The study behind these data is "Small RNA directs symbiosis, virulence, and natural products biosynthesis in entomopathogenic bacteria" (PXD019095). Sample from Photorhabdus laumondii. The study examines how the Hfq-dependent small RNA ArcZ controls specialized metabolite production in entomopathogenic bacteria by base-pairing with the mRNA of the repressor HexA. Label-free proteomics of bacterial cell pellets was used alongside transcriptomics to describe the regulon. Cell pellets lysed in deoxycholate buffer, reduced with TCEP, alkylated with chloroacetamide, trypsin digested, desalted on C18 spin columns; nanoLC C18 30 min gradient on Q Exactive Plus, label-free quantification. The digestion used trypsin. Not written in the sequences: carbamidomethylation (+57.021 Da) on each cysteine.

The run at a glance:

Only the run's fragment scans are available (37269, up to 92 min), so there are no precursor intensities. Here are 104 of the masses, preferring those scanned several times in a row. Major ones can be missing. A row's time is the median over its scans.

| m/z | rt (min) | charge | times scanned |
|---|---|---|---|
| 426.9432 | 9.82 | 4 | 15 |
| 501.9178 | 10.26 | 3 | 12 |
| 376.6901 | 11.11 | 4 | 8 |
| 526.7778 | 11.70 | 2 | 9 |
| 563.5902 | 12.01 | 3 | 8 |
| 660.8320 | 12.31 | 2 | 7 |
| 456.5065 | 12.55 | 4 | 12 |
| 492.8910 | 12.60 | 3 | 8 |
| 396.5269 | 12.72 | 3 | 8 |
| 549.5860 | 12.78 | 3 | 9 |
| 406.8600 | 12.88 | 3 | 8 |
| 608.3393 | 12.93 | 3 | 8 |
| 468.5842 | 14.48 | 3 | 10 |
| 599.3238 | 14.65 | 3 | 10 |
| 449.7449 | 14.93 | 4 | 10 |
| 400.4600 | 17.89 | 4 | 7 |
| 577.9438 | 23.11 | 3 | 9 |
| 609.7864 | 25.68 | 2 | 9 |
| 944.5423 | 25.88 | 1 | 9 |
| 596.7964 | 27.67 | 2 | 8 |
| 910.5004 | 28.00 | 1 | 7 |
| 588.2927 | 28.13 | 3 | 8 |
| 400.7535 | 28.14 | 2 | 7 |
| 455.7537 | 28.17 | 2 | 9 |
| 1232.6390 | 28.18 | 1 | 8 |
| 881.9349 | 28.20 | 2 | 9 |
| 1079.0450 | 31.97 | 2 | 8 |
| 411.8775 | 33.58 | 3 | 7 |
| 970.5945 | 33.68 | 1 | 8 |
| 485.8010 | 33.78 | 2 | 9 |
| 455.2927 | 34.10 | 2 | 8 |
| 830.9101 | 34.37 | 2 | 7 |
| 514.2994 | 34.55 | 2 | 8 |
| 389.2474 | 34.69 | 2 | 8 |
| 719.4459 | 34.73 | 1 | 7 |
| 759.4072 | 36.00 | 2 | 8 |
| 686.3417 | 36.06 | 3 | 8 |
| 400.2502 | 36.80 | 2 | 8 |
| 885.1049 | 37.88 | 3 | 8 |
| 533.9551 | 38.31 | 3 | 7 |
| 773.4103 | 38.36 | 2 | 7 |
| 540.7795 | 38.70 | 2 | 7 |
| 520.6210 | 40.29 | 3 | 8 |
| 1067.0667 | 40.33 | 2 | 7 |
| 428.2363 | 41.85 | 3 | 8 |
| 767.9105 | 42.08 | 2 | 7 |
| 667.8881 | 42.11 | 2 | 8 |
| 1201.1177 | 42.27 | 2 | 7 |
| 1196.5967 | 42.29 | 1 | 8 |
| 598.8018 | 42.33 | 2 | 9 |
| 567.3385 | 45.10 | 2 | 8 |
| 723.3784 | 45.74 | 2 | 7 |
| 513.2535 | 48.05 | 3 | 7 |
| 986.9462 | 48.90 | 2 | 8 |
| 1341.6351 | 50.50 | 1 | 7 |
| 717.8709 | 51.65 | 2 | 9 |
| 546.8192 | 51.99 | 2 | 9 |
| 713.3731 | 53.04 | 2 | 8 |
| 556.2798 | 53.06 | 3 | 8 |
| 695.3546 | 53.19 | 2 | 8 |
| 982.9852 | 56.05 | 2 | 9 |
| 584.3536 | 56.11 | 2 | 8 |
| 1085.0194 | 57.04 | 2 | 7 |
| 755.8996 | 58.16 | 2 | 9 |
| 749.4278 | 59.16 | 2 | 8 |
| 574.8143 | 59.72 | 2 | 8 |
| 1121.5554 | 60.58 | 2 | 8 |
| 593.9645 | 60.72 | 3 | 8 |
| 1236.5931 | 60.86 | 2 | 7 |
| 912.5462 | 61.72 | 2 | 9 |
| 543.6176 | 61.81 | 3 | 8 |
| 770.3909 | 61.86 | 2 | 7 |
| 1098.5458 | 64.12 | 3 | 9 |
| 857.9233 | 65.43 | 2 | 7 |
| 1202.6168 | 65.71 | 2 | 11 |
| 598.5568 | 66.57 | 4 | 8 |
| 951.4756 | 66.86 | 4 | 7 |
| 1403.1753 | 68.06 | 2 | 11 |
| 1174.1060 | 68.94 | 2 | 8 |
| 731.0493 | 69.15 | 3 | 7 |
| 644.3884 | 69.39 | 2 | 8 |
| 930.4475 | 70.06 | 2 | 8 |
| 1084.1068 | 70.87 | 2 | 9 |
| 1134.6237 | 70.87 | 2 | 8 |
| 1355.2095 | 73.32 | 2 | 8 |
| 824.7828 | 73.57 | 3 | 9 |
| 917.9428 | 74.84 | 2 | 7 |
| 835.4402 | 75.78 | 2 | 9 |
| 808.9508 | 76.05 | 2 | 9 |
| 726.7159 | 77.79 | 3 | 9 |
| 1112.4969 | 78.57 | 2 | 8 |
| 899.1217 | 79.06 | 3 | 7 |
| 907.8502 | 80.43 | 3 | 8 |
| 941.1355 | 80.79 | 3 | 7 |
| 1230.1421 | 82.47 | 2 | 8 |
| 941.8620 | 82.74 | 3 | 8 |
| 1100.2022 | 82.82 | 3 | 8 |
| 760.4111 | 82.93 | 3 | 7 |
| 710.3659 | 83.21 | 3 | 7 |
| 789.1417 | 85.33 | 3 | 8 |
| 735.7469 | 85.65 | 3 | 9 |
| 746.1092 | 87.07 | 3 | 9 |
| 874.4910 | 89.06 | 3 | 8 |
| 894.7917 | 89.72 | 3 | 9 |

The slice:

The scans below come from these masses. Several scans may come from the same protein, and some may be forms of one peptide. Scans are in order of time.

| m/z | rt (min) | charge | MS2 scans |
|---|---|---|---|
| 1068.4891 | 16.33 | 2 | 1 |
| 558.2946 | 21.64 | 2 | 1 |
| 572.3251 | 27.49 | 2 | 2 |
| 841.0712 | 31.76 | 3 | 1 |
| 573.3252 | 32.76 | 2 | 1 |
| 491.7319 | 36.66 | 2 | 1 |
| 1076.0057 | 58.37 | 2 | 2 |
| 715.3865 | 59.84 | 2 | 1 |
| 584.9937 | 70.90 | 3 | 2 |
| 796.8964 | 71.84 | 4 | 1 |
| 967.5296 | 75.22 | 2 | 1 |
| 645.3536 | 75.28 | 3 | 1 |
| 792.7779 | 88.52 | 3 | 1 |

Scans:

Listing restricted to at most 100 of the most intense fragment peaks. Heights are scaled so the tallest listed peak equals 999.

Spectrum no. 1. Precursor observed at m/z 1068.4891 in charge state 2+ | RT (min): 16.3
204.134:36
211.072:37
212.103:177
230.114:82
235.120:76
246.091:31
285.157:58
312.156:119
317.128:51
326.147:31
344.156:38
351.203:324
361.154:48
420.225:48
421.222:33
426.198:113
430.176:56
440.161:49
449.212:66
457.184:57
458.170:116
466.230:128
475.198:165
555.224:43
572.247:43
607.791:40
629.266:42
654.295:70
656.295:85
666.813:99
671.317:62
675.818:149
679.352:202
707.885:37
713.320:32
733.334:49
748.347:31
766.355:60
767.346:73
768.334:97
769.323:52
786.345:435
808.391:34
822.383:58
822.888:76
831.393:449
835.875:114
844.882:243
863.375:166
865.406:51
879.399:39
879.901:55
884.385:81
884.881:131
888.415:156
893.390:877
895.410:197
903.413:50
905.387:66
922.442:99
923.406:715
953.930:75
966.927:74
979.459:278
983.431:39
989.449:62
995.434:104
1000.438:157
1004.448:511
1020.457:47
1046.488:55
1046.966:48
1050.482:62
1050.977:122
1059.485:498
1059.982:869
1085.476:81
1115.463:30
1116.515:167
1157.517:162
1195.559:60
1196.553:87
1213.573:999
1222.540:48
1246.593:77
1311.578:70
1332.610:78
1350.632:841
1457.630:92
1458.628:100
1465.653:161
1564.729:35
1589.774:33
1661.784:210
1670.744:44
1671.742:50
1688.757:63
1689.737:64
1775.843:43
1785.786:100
Interpretation: no confident match

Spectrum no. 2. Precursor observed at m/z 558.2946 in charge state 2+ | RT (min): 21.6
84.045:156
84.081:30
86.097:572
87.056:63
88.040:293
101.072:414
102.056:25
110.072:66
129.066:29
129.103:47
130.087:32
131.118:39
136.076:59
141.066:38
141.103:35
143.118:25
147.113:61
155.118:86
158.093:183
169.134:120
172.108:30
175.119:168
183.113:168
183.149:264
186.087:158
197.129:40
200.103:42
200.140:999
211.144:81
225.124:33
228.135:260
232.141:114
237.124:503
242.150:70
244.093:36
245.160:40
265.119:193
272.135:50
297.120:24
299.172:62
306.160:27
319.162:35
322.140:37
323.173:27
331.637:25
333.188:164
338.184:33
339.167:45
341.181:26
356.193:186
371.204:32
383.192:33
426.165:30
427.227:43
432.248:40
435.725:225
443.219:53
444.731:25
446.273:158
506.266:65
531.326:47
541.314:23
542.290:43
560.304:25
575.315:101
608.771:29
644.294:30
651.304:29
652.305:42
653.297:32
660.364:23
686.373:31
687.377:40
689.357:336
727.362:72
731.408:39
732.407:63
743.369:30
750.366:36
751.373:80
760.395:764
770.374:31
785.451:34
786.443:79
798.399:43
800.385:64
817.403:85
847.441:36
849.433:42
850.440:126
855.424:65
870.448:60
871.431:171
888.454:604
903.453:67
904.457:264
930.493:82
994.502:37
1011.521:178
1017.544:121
Interpretation: NLQANELTGR, very strong
Source protein: Ribosomal RNA large subunit methyltransferase K/L (rlmL, Q7N612)
Annotation:
175.12 → y_1 +R
232.14 → y_2 +G
333.19 → y_3 +T
446.27 → y_4 +L
575.32 → y_5 +E
689.36 → y_6 +N
760.40 → y_7 +A
888.45 → y_8 +Q
444.73 → y_8²⁺
228.14 → b_2 +NL
356.19 → b_3 +Q
427.23 → b_4 +A
158.09 → y_1-NH3
743.37 → y_7-NH3
870.45 → y_8-H2O
871.43 → y_8-NH3
435.73 → y_8-H2O²⁺
338.18 → b_3-H2O
339.17 → b_3-NH3
652.31 → b_6-H2O
87.06 → a_1
200.14 → a_2
172.11 → int QA-CO
200.10 → int QA
242.15 → int LQ
244.09 → int NE
84.05 → imm E-H2O
86.10 → imm L/I
101.07 → imm Q
102.06 → imm E
653.30 → b_6-H2O M+1
Likely interfering peptide: NALQEQLGDK, charge 2, m/z 558.29; its peaks: y_1 147.11, b_2 186.09, b_3 299.17, y_3 319.16, y_4 432.25, y_5 560.30, y_7 817.40, y_8 930.49

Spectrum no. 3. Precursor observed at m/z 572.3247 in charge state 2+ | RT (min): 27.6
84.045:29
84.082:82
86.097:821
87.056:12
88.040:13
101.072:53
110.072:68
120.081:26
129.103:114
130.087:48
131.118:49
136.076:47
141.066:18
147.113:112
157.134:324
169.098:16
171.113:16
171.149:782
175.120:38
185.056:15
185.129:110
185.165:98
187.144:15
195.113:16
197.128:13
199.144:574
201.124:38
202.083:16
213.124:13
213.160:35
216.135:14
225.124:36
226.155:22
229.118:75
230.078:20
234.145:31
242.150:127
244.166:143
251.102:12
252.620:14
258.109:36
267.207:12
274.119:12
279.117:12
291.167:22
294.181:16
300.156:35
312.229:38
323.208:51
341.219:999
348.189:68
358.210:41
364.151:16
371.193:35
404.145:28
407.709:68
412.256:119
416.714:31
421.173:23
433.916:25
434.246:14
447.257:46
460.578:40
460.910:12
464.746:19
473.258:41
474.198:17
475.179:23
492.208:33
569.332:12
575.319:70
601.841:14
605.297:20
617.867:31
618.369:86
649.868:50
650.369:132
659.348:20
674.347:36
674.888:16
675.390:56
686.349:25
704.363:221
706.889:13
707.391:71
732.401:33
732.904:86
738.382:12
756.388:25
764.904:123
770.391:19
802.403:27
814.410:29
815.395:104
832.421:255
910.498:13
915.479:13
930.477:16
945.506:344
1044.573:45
Interpretation: VVIQEYAPPK, very strong
Source protein: Ribosomal RNA large subunit methyltransferase K/L (rlmL, Q7N612)
Annotation:
147.11 → y_1 +K
244.17 → y_2 +P
341.22 → y_3 +P
412.26 → y_4 +A
575.32 → y_5 +Y
704.36 → y_6 +E
832.42 → y_7 +Q
416.71 → y_7²⁺
945.51 → y_8 +I
473.26 → y_8²⁺
1044.57 → y_9 +V
199.14 → b_2 +VV
312.23 → b_3 +I
569.33 → b_5 +QE
732.40 → b_6 +Y
129.10 → y_1-H2O
130.09 → y_1-NH3
226.16 → y_2-H2O
323.21 → y_3-H2O
686.35 → y_6-H2O
814.41 → y_7-H2O
815.40 → y_7-NH3
407.71 → y_7-H2O²⁺
464.75 → y_8-NH3²⁺
171.15 → a_2
169.10 → int AP
185.17 → int VI-CO
195.11 → int PP
213.16 → int VI
242.15 → int IQ
258.11 → int QE
364.15 → int EYA
371.19 → int IQE
421.17 → int QEY
492.21 → int QEYA
84.05 → imm E-H2O
84.08 → imm K-NH3
86.10 → imm L/I
101.07 → imm Q
136.08 → imm Y
Likely interfering peptide: ALDNPARPM[Oxidation]VAIVGGSK, charge 3, m/z 571.31; its peaks: b_2 185.13, y_2 234.15, y_3 291.17, b_3 300.16, y_4 348.19, y_5 447.26, b_7 738.38

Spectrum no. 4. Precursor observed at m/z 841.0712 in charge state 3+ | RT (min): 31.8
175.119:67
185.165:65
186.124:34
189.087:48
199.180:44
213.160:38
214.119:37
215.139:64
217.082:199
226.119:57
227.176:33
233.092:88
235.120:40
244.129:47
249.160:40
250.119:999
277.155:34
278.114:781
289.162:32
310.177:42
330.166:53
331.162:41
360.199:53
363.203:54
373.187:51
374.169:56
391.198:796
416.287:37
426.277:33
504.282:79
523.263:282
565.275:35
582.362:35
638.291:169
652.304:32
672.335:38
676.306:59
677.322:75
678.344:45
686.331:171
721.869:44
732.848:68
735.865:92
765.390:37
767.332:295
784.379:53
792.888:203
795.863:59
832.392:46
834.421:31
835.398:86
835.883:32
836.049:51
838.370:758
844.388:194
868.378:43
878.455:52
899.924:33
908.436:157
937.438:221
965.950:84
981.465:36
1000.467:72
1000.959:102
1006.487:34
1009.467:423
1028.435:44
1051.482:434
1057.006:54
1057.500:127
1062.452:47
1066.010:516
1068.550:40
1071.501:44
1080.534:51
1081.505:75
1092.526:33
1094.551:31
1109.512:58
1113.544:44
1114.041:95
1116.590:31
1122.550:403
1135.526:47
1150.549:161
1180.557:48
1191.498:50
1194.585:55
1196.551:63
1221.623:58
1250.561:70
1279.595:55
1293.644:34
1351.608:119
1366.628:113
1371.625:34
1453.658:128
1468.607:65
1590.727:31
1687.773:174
Interpretation: NYLLSDKPHSSEVNVAEDYANR, very strong
Source protein: Ribosomal RNA large subunit methyltransferase K/L (rlmL, Q7N612)
Annotation:
175.12 → y_1 +R
289.16 → y_2 +N
360.20 → y_3 +A
523.26 → y_4 +Y
638.29 → y_5 +D
767.33 → y_6 +E
838.37 → y_7 +A
937.44 → y_8 +V
1051.48 → y_9 +N
1150.55 → y_10 +V
1279.60 → y_11 +E
1366.63 → y_12 +S
1453.66 → y_13 +S
1590.73 → y_14 +H
795.86 → y_14²⁺
1687.77 → y_15 +P
844.39 → y_15²⁺
908.44 → y_16²⁺ +K
965.95 → y_17²⁺ +D
1009.47 → y_18²⁺ +S
1066.01 → y_19²⁺ +L
1122.55 → y_20²⁺ +L
278.11 → b_2 +NY
391.20 → b_3 +L
504.28 → b_4 +L
1068.55 → b_9
686.33 → b_12²⁺ +SSE
735.87 → b_13²⁺ +V
792.89 → b_14²⁺ +N
1081.51 → b_19²⁺
835.88 → y_15-NH3²⁺
899.92 → y_16-NH3²⁺
1000.47 → y_18-H2O²⁺
1000.96 → y_18-NH3²⁺
1057.01 → y_19-H2O²⁺
1057.50 → y_19-NH3²⁺
1113.54 → y_20-H2O²⁺
1114.04 → y_20-NH3²⁺
373.19 → b_3-H2O
374.17 → b_3-NH3
677.32 → b_12-H2O²⁺
784.38 → b_14-NH3²⁺
250.12 → a_2
363.20 → a_3
835.40 → precursor-NH3³⁺
186.12 → int VN-CO
189.09 → int SE-CO
199.18 → int LL-CO
214.12 → int VN
217.08 → int SE
227.18 → int LL
235.12 → int PH
244.13 → int DK
249.16 → int YL-CO
277.16 → int YL
331.16 → int SDK

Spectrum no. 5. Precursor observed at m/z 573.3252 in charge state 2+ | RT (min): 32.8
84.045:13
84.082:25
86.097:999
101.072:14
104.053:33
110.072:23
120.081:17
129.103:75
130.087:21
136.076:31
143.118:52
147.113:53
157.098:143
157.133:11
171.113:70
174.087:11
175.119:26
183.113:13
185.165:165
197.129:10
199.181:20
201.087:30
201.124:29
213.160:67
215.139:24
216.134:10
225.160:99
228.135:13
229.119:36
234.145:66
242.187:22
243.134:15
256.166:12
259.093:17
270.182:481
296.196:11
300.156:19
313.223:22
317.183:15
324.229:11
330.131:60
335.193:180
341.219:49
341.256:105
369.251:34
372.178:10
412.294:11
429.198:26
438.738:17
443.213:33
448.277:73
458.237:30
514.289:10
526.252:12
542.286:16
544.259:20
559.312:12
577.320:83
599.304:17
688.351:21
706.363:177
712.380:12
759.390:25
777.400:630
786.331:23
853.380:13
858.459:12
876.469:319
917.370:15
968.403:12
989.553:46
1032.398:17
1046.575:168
Interpretation: VGLVAEEITSK, very strong
Source protein: Ribosomal RNA large subunit methyltransferase K/L (rlmL, Q7N612)
Annotation:
147.11 → y_1 +K
234.15 → y_2 +S
335.19 → y_3 +T
448.28 → y_4 +I
577.32 → y_5 +E
706.36 → y_6 +E
777.40 → y_7 +A
876.47 → y_8 +V
438.74 → y_8²⁺
989.55 → y_9 +L
1046.58 → y_10 +G
157.10 → b_2 +VG
270.18 → b_3 +L
369.25 → b_4 +V
130.09 → y_1-NH3
216.13 → y_2-H2O
317.18 → y_3-H2O
559.31 → y_5-H2O
688.35 → y_6-H2O
759.39 → y_7-H2O
858.46 → y_8-H2O
129.10 → a_2
242.19 → a_3
341.26 → a_4
143.12 → int GL-CO
171.11 → int GL
185.17 → int LV-CO
197.13 → int IT-H2O
201.09 → int AE
213.16 → int LV
215.14 → int IT
243.13 → int EI
259.09 → int EE
300.16 → int VAE
330.13 → int AEE
341.22 → int GLVA
372.18 → int EEI
429.20 → int VAEE
443.21 → int AEEI
84.05 → imm E-H2O
84.08 → imm K-NH3
86.10 → imm L/I

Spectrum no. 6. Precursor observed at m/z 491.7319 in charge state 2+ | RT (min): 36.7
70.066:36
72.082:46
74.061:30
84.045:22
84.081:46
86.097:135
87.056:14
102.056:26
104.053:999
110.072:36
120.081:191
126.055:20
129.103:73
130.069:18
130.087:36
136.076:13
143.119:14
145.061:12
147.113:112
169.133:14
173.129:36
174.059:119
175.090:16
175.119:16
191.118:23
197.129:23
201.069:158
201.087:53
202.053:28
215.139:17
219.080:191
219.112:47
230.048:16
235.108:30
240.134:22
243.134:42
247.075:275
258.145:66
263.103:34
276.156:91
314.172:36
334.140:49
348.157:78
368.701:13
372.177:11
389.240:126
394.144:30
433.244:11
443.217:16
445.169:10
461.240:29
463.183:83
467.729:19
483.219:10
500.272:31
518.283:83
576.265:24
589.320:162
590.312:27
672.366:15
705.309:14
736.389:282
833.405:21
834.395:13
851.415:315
Interpretation: MDFAELEK, very strong
Source protein: Ribosomal RNA large subunit methyltransferase K/L (rlmL, Q7N612)
Annotation:
147.11 → y_1 +K
276.16 → y_2 +E
389.24 → y_3 +L
518.28 → y_4 +E
589.32 → y_5 +A
736.39 → y_6 +F
368.70 → y_6²⁺
851.42 → y_7 +D
247.08 → b_2 +MD
394.14 → b_3 +F
129.10 → y_1-H2O
130.09 → y_1-NH3
258.15 → y_2-H2O
500.27 → y_4-H2O
833.41 → y_7-H2O
834.40 → y_7-NH3
219.08 → a_2
483.22 → precursor-NH3²⁺
191.12 → int FA-CO
201.09 → int AE
215.14 → int EL-CO
219.11 → int FA
235.11 → int DF-CO
243.13 → int EL
263.10 → int DF
314.17 → int AEL
334.14 → int DFA
348.16 → int FAE
372.18 → int ELE
443.22 → int AELE
461.24 → int FAEL
463.18 → int DFAE
84.05 → imm E-H2O
84.08 → imm K-NH3
86.10 → imm L/I
102.06 → imm E
104.05 → imm M
120.08 → imm F

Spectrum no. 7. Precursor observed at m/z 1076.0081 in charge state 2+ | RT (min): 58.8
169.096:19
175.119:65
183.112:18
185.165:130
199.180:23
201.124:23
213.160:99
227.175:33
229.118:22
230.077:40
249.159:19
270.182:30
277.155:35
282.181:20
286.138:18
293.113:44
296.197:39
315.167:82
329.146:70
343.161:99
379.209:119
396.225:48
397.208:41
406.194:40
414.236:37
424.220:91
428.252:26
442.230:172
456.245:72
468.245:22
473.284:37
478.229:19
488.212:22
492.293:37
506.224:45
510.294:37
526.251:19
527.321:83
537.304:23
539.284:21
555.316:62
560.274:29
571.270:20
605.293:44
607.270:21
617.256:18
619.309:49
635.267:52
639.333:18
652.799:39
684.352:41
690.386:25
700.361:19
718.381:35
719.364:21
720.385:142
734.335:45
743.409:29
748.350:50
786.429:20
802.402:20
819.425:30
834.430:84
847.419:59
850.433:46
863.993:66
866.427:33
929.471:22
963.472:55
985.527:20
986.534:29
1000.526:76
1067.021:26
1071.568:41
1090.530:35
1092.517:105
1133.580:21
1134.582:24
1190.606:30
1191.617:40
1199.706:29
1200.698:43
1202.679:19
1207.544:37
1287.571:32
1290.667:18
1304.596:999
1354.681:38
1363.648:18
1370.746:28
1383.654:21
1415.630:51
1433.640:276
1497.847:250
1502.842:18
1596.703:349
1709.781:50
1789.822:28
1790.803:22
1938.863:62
Interpretation: unknown

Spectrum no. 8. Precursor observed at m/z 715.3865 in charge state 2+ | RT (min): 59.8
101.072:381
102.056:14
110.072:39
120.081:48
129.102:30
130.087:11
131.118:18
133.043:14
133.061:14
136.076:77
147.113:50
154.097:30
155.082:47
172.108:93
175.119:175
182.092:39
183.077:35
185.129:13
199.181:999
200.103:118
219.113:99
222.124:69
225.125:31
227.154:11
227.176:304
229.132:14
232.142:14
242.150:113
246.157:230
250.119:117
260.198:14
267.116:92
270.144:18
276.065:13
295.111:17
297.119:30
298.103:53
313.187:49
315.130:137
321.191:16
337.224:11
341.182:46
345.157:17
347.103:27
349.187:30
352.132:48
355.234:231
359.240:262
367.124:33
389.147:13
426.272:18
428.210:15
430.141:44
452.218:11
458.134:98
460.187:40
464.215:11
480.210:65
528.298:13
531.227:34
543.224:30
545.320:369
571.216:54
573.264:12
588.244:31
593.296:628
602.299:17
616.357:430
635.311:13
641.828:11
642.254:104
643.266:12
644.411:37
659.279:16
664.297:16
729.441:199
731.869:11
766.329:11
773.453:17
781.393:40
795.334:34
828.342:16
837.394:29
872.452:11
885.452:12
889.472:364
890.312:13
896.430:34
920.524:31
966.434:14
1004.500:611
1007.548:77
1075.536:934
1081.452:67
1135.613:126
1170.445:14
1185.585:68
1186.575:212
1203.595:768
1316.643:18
Interpretation: LIQADCLAWLAR, very strong
Source protein: Ribosomal RNA large subunit methyltransferase K/L (rlmL, Q7N612)
Annotation:
175.12 → y_1 +R
246.16 → y_2 +A
359.24 → y_3 +L
545.32 → y_4 +W
616.36 → y_5 +A
729.44 → y_6 +L
889.47 → y_7 +C
1004.50 → y_8 +D
1075.54 → y_9 +A
1203.60 → y_10 +Q
602.30 → y_10²⁺
227.18 → b_2 +LI
355.23 → b_3 +Q
426.27 → b_4 +A
885.45 → b_8
229.13 → y_2-NH3
528.30 → y_4-NH3
872.45 → y_7-NH3
1185.59 → y_10-H2O
1186.58 → y_10-NH3
593.30 → y_10-H2O²⁺
337.22 → b_3-H2O
199.18 → a_2
172.11 → int QA-CO
185.13 → int LA
200.10 → int QA
242.15 → int IQ
276.07 → int DC
313.19 → int IQA
315.13 → int QAD
345.16 → int CLA
347.10 → int ADC
389.15 → int DCL
428.21 → int IQAD
460.19 → int ADCL
101.07 → imm Q
133.04 → imm C(cam)

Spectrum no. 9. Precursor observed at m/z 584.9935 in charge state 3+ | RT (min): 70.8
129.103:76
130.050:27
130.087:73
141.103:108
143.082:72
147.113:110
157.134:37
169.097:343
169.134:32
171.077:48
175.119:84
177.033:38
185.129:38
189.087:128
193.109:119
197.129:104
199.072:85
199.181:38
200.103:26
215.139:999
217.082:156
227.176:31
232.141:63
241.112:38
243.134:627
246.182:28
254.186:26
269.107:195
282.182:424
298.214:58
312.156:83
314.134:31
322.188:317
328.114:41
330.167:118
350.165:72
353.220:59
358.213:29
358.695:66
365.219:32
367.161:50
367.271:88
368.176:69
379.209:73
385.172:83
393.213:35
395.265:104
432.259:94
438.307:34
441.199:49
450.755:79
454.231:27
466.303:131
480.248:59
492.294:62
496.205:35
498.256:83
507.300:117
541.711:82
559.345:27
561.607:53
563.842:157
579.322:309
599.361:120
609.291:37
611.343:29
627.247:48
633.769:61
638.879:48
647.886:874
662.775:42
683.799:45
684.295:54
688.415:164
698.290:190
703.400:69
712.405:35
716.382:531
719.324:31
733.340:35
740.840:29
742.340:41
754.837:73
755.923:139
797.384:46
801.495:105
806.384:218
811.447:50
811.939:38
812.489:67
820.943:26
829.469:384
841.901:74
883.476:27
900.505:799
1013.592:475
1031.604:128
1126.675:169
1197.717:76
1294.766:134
Interpretation: LESEPALIALHSLFGR, very strong
Source protein: Ribosomal RNA large subunit methyltransferase K/L (rlmL, Q7N612)
Annotation:
175.12 → y_1 +R
232.14 → y_2 +G
379.21 → y_3 +F
492.29 → y_4 +L
579.32 → y_5 +S
716.38 → y_6 +H
358.70 → y_6²⁺
829.47 → y_7 +L
900.51 → y_8 +A
450.76 → y_8²⁺
1013.59 → y_9 +I
507.30 → y_9²⁺
1126.68 → y_10 +L
563.84 → y_10²⁺
1197.72 → y_11 +A
599.36 → y_11²⁺
1294.77 → y_12 +P
647.89 → y_12²⁺
712.41 → y_13²⁺ +E
755.92 → y_14²⁺ +S
243.13 → b_2 +LE
330.17 → b_3 +S
883.48 → y_8-NH3
638.88 → y_12-H2O²⁺
703.40 → y_13-H2O²⁺
811.94 → y_15-NH3²⁺
312.16 → b_3-H2O
441.20 → b_4-H2O
609.29 → b_6-H2O
215.14 → a_2
141.10 → int PA-CO
157.13 → int AL-CO
169.10 → int PA
185.13 → int AL
189.09 → int ES-CO
199.07 → int ES-H2O
199.18 → int LI-CO
217.08 → int ES
227.18 → int LI
282.18 → int PAL
298.21 → int ALI
314.13 → int SEP
322.19 → int ALH
385.17 → int SEPA
395.27 → int PALI
466.30 → int PALIA

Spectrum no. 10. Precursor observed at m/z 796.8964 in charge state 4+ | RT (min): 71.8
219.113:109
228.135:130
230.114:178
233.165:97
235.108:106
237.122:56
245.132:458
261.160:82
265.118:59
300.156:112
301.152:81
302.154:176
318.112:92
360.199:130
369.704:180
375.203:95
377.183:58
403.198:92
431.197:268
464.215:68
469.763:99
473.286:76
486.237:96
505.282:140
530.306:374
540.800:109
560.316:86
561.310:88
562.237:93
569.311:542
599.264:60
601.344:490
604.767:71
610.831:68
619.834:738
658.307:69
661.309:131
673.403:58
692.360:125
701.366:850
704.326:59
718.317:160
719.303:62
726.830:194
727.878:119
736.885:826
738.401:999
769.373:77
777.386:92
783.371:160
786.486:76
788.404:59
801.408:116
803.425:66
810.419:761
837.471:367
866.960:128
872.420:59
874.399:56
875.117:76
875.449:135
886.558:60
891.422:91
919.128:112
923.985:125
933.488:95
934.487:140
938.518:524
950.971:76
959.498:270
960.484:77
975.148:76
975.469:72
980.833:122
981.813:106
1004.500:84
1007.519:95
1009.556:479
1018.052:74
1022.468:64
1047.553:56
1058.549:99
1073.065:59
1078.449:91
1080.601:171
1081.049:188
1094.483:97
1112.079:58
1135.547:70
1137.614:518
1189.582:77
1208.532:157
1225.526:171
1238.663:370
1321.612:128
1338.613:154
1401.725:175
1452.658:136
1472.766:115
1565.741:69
Interpretation: MLGEMSEGKDFLNLFAYTGAATVHAGLGGAR, very strong
Source protein: Ribosomal RNA large subunit methyltransferase K/L (rlmL, Q7N612)
Annotation:
360.20 → y_4
473.29 → y_5 +L
530.31 → y_6 +G
601.34 → y_7 +A
738.40 → y_8 +H
369.70 → y_8²⁺
837.47 → y_9 +V
938.52 → y_10 +T
469.76 → y_10²⁺
1009.56 → y_11 +A
505.28 → y_11²⁺
1080.60 → y_12 +A
540.80 → y_12²⁺
1137.61 → y_13 +G
569.31 → y_13²⁺
1238.66 → y_14 +T
619.83 → y_14²⁺
1401.73 → y_15 +Y
701.37 → y_15²⁺
1472.77 → y_16 +A
736.89 → y_16²⁺
810.42 → y_17²⁺ +F
866.96 → y_18²⁺ +L
923.99 → y_19²⁺ +N
875.12 → y_26³⁺
245.13 → b_2 +ML
302.15 → b_3 +G
431.20 → b_4 +E
562.24 → b_5 +M
1078.45 → b_10
1225.53 → b_11 +F
1338.61 → b_12 +L
1452.66 → b_13 +N
726.83 → b_13²⁺
1565.74 → b_14 +L
783.37 → b_14²⁺
610.83 → y_14-H2O²⁺
692.36 → y_15-H2O²⁺
727.88 → y_16-H2O²⁺
801.41 → y_17-H2O²⁺
718.32 → b_13-NH3²⁺
403.20 → a_4
219.11 → int FA
228.14 → int LN
230.11 → int TGA
233.17 → int FL-CO
235.11 → int AY
237.12 → int YT-CO
261.16 → int FL
265.12 → int YT
300.16 → int LGE
301.15 → int GKD
318.11 → int GEM
375.20 → int FLN
875.45 → y_26³⁺ M+1

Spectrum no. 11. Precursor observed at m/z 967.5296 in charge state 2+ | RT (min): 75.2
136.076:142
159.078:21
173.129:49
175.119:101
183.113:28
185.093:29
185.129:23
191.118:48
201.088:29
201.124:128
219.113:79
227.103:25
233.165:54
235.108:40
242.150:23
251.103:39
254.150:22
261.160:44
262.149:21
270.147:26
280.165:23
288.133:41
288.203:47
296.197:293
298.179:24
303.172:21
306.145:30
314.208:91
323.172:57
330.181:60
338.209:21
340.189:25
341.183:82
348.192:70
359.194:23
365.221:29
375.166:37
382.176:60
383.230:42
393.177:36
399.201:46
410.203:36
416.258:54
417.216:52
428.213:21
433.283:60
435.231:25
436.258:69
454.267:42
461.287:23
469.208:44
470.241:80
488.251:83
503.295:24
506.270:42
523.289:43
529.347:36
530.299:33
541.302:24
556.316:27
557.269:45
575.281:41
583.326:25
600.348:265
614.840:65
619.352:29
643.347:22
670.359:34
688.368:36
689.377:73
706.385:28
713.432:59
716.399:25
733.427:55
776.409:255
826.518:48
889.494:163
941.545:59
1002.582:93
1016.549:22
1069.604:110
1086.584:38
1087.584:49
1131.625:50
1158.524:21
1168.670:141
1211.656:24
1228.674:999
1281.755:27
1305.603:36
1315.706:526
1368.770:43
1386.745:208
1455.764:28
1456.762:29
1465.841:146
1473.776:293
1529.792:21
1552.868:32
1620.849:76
Interpretation: LSLFSASPELLSCLQLR, very strong
Source protein: Ribosomal RNA large subunit methyltransferase K/L (rlmL, Q7N612)
Annotation:
175.12 → y_1 +R
288.20 → y_2 +L
416.26 → y_3 +Q
529.35 → y_4 +L
689.38 → y_5 +C
776.41 → y_6 +S
889.49 → y_7 +L
1002.58 → y_8 +L
1131.63 → y_9 +E
1228.67 → y_10 +P
614.84 → y_10²⁺
1315.71 → y_11 +S
1386.75 → y_12 +A
1473.78 → y_13 +S
1620.85 → y_14 +F
201.12 → b_2 +LS
314.21 → b_3 +L
619.35 → b_6 +FSA
706.39 → b_7 +S
1211.66 → y_10-NH3
1455.76 → y_13-H2O
1456.76 → y_13-NH3
183.11 → b_2-H2O
296.20 → b_3-H2O
530.30 → b_5-H2O
688.37 → b_7-H2O
173.13 → a_2
159.08 → int SA
185.09 → int SP
227.10 → int PE
233.17 → int LF-CO
235.11 → int FS
242.15 → int LQ
261.16 → int LF
288.13 → int FSA-H2O
306.15 → int FSA
330.18 → int SLF-H2O
340.19 → int PEL
348.19 → int SLF
393.18 → int FSAS
435.23 → int SLFS

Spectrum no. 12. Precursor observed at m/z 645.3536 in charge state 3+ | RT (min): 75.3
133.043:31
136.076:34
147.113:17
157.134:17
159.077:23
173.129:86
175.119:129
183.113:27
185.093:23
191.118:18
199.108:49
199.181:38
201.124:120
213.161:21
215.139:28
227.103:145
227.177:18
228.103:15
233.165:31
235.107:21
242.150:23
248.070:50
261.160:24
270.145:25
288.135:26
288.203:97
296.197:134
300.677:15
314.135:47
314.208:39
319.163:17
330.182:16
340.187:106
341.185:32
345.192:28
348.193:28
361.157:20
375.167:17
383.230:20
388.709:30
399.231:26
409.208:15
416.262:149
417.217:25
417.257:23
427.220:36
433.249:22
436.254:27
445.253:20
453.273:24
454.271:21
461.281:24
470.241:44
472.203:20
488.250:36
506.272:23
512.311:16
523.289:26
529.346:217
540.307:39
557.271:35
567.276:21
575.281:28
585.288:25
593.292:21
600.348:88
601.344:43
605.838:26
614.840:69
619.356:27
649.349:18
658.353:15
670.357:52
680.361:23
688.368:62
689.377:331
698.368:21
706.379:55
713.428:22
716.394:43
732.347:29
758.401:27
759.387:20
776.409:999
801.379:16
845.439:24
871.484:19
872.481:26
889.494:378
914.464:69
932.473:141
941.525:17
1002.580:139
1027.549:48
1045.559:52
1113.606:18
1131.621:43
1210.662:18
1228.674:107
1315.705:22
The same neutral mass as scan 11, at another charge and at about the same time. The peaks in common include scan 11's y_5, y_6, y_7, y_8, y_9, y_10, y_10²⁺ and y_11.
Interpretation: LSLFSASPELLSCLQLR, very strong
Source protein: Ribosomal RNA large subunit methyltransferase K/L (rlmL, Q7N612)
Annotation:
175.12 → y_1 +R
288.20 → y_2 +L
416.26 → y_3 +Q
529.35 → y_4 +L
689.38 → y_5 +C
345.19 → y_5²⁺
776.41 → y_6 +S
388.71 → y_6²⁺
889.49 → y_7 +L
445.25 → y_7²⁺
1002.58 → y_8 +L
1131.62 → y_9 +E
1228.67 → y_10 +P
614.84 → y_10²⁺
1315.71 → y_11 +S
658.35 → y_11²⁺
201.12 → b_2 +LS
314.21 → b_3 +L
461.28 → b_4 +F
706.38 → b_7 +SAS
932.47 → b_9 +PE
1045.56 → b_10 +L
758.40 → y_6-H2O
759.39 → y_6-NH3
871.48 → y_7-H2O
1113.61 → y_9-H2O
1210.66 → y_10-H2O
605.84 → y_10-H2O²⁺
649.35 → y_11-H2O²⁺
183.11 → b_2-H2O
296.20 → b_3-H2O
688.37 → b_7-H2O
914.46 → b_9-H2O
1027.55 → b_10-H2O
173.13 → a_2
159.08 → int SA
185.09 → int SP
199.11 → int PE-CO
199.18 → int LL-CO
227.10 → int PE
227.18 → int LL
233.17 → int LF-CO
235.11 → int FS
242.15 → int LQ
248.07 → int SC
261.16 → int LF
314.14 → int SPE
330.18 → int SLF-H2O
340.19 → int PEL
348.19 → int SLF
361.16 → int LSC
427.22 → int SPEL
453.27 → int PELL
540.31 → int PELLS
133.04 → imm C(cam)
228.10 → int PE M+1
341.19 → int PEL M+1

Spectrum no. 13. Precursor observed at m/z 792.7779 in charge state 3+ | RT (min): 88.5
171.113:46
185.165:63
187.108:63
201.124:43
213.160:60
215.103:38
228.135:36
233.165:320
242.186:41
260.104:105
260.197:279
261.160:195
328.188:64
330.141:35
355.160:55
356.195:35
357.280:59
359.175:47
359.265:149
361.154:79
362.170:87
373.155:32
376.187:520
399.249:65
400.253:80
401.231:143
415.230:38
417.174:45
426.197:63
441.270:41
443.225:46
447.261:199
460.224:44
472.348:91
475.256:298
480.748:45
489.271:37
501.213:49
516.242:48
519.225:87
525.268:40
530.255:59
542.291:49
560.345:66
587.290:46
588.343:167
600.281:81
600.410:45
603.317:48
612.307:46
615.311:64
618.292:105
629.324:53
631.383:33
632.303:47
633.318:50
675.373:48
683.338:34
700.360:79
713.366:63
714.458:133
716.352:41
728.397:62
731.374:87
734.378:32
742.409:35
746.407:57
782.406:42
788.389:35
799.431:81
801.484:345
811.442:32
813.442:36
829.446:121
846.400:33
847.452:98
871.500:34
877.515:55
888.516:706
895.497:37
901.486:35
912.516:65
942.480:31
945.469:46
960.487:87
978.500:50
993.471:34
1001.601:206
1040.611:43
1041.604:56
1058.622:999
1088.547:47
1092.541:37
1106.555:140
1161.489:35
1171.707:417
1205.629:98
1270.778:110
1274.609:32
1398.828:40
Interpretation: LFDVISATMQVLGLSSNQLVLK, very strong
Source protein: Ribosomal RNA large subunit methyltransferase K/L (rlmL, Q7N612)
Annotation:
260.20 → y_2 +LK
359.27 → y_3 +V
472.35 → y_4 +L
600.41 → y_5 +Q
714.46 → y_6 +N
801.48 → y_7 +S
888.52 → y_8 +S
1001.60 → y_9 +L
1058.62 → y_10 +G
1171.71 → y_11 +L
1270.78 → y_12 +V
1398.83 → y_13 +Q
261.16 → b_2 +LF
376.19 → b_3 +D
475.26 → b_4 +V
588.34 → b_5 +I
675.37 → b_6 +S
746.41 → b_7 +A
847.45 → b_8 +T
978.50 → b_9 +M
1106.56 → b_10 +Q
1205.63 → b_11 +V
242.19 → y_2-H2O
1040.61 → y_10-H2O
1041.60 → y_10-NH3
728.40 → b_7-H2O
829.45 → b_8-H2O
960.49 → b_9-H2O
1088.55 → b_10-H2O
233.17 → a_2
447.26 → a_4
560.35 → a_5
171.11 → int LG
185.17 → int VI-CO
187.11 → int DV-CO
201.12 → int IS
213.16 → int VI
215.10 → int DV
228.14 → int QV
260.10 → int MQ
328.19 → int DVI
330.14 → int SNQ
356.20 → int NQL
359.18 → int MQV
361.15 → int TMQ
362.17 → int FDV
417.17 → int SSNQ
443.23 → int SNQL
460.22 → int TMQV

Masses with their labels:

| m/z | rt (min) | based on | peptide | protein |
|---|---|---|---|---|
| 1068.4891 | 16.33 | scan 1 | unassigned | - |
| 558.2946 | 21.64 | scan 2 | NLQANELTGR | rlmL |
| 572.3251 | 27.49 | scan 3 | VVIQEYAPPK | rlmL |
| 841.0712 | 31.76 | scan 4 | NYLLSDKPHSSEVNVAEDYANR | rlmL |
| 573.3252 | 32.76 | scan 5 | VGLVAEEITSK | rlmL |
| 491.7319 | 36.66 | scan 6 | MDFAELEK | rlmL |
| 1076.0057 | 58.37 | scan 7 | unassigned | - |
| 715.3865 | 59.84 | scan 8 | LIQADCLAWLAR | rlmL |
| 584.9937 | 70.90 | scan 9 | LESEPALIALHSLFGR | rlmL |
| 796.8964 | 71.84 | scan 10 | MLGEMSEGKDFLNLFAYTGAATVHAGLGGAR | rlmL |
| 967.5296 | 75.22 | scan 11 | LSLFSASPELLSCLQLR | rlmL |
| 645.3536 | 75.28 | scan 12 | LSLFSASPELLSCLQLR | rlmL |
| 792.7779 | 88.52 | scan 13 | LFDVISATMQVLGLSSNQLVLK | rlmL |

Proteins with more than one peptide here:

- Scans 2, 3, 4, 5, 6, 8, 9, 10, 11, 12 and 13: 10 peptides of Ribosomal RNA large subunit methyltransferase K/L (rlmL, Q7N612). These scans cover residues 316-331, 342-358, 376-397, 438-447, 458-479, 531-561, 579-588, 592-603 and 662-680 of its 705 residues.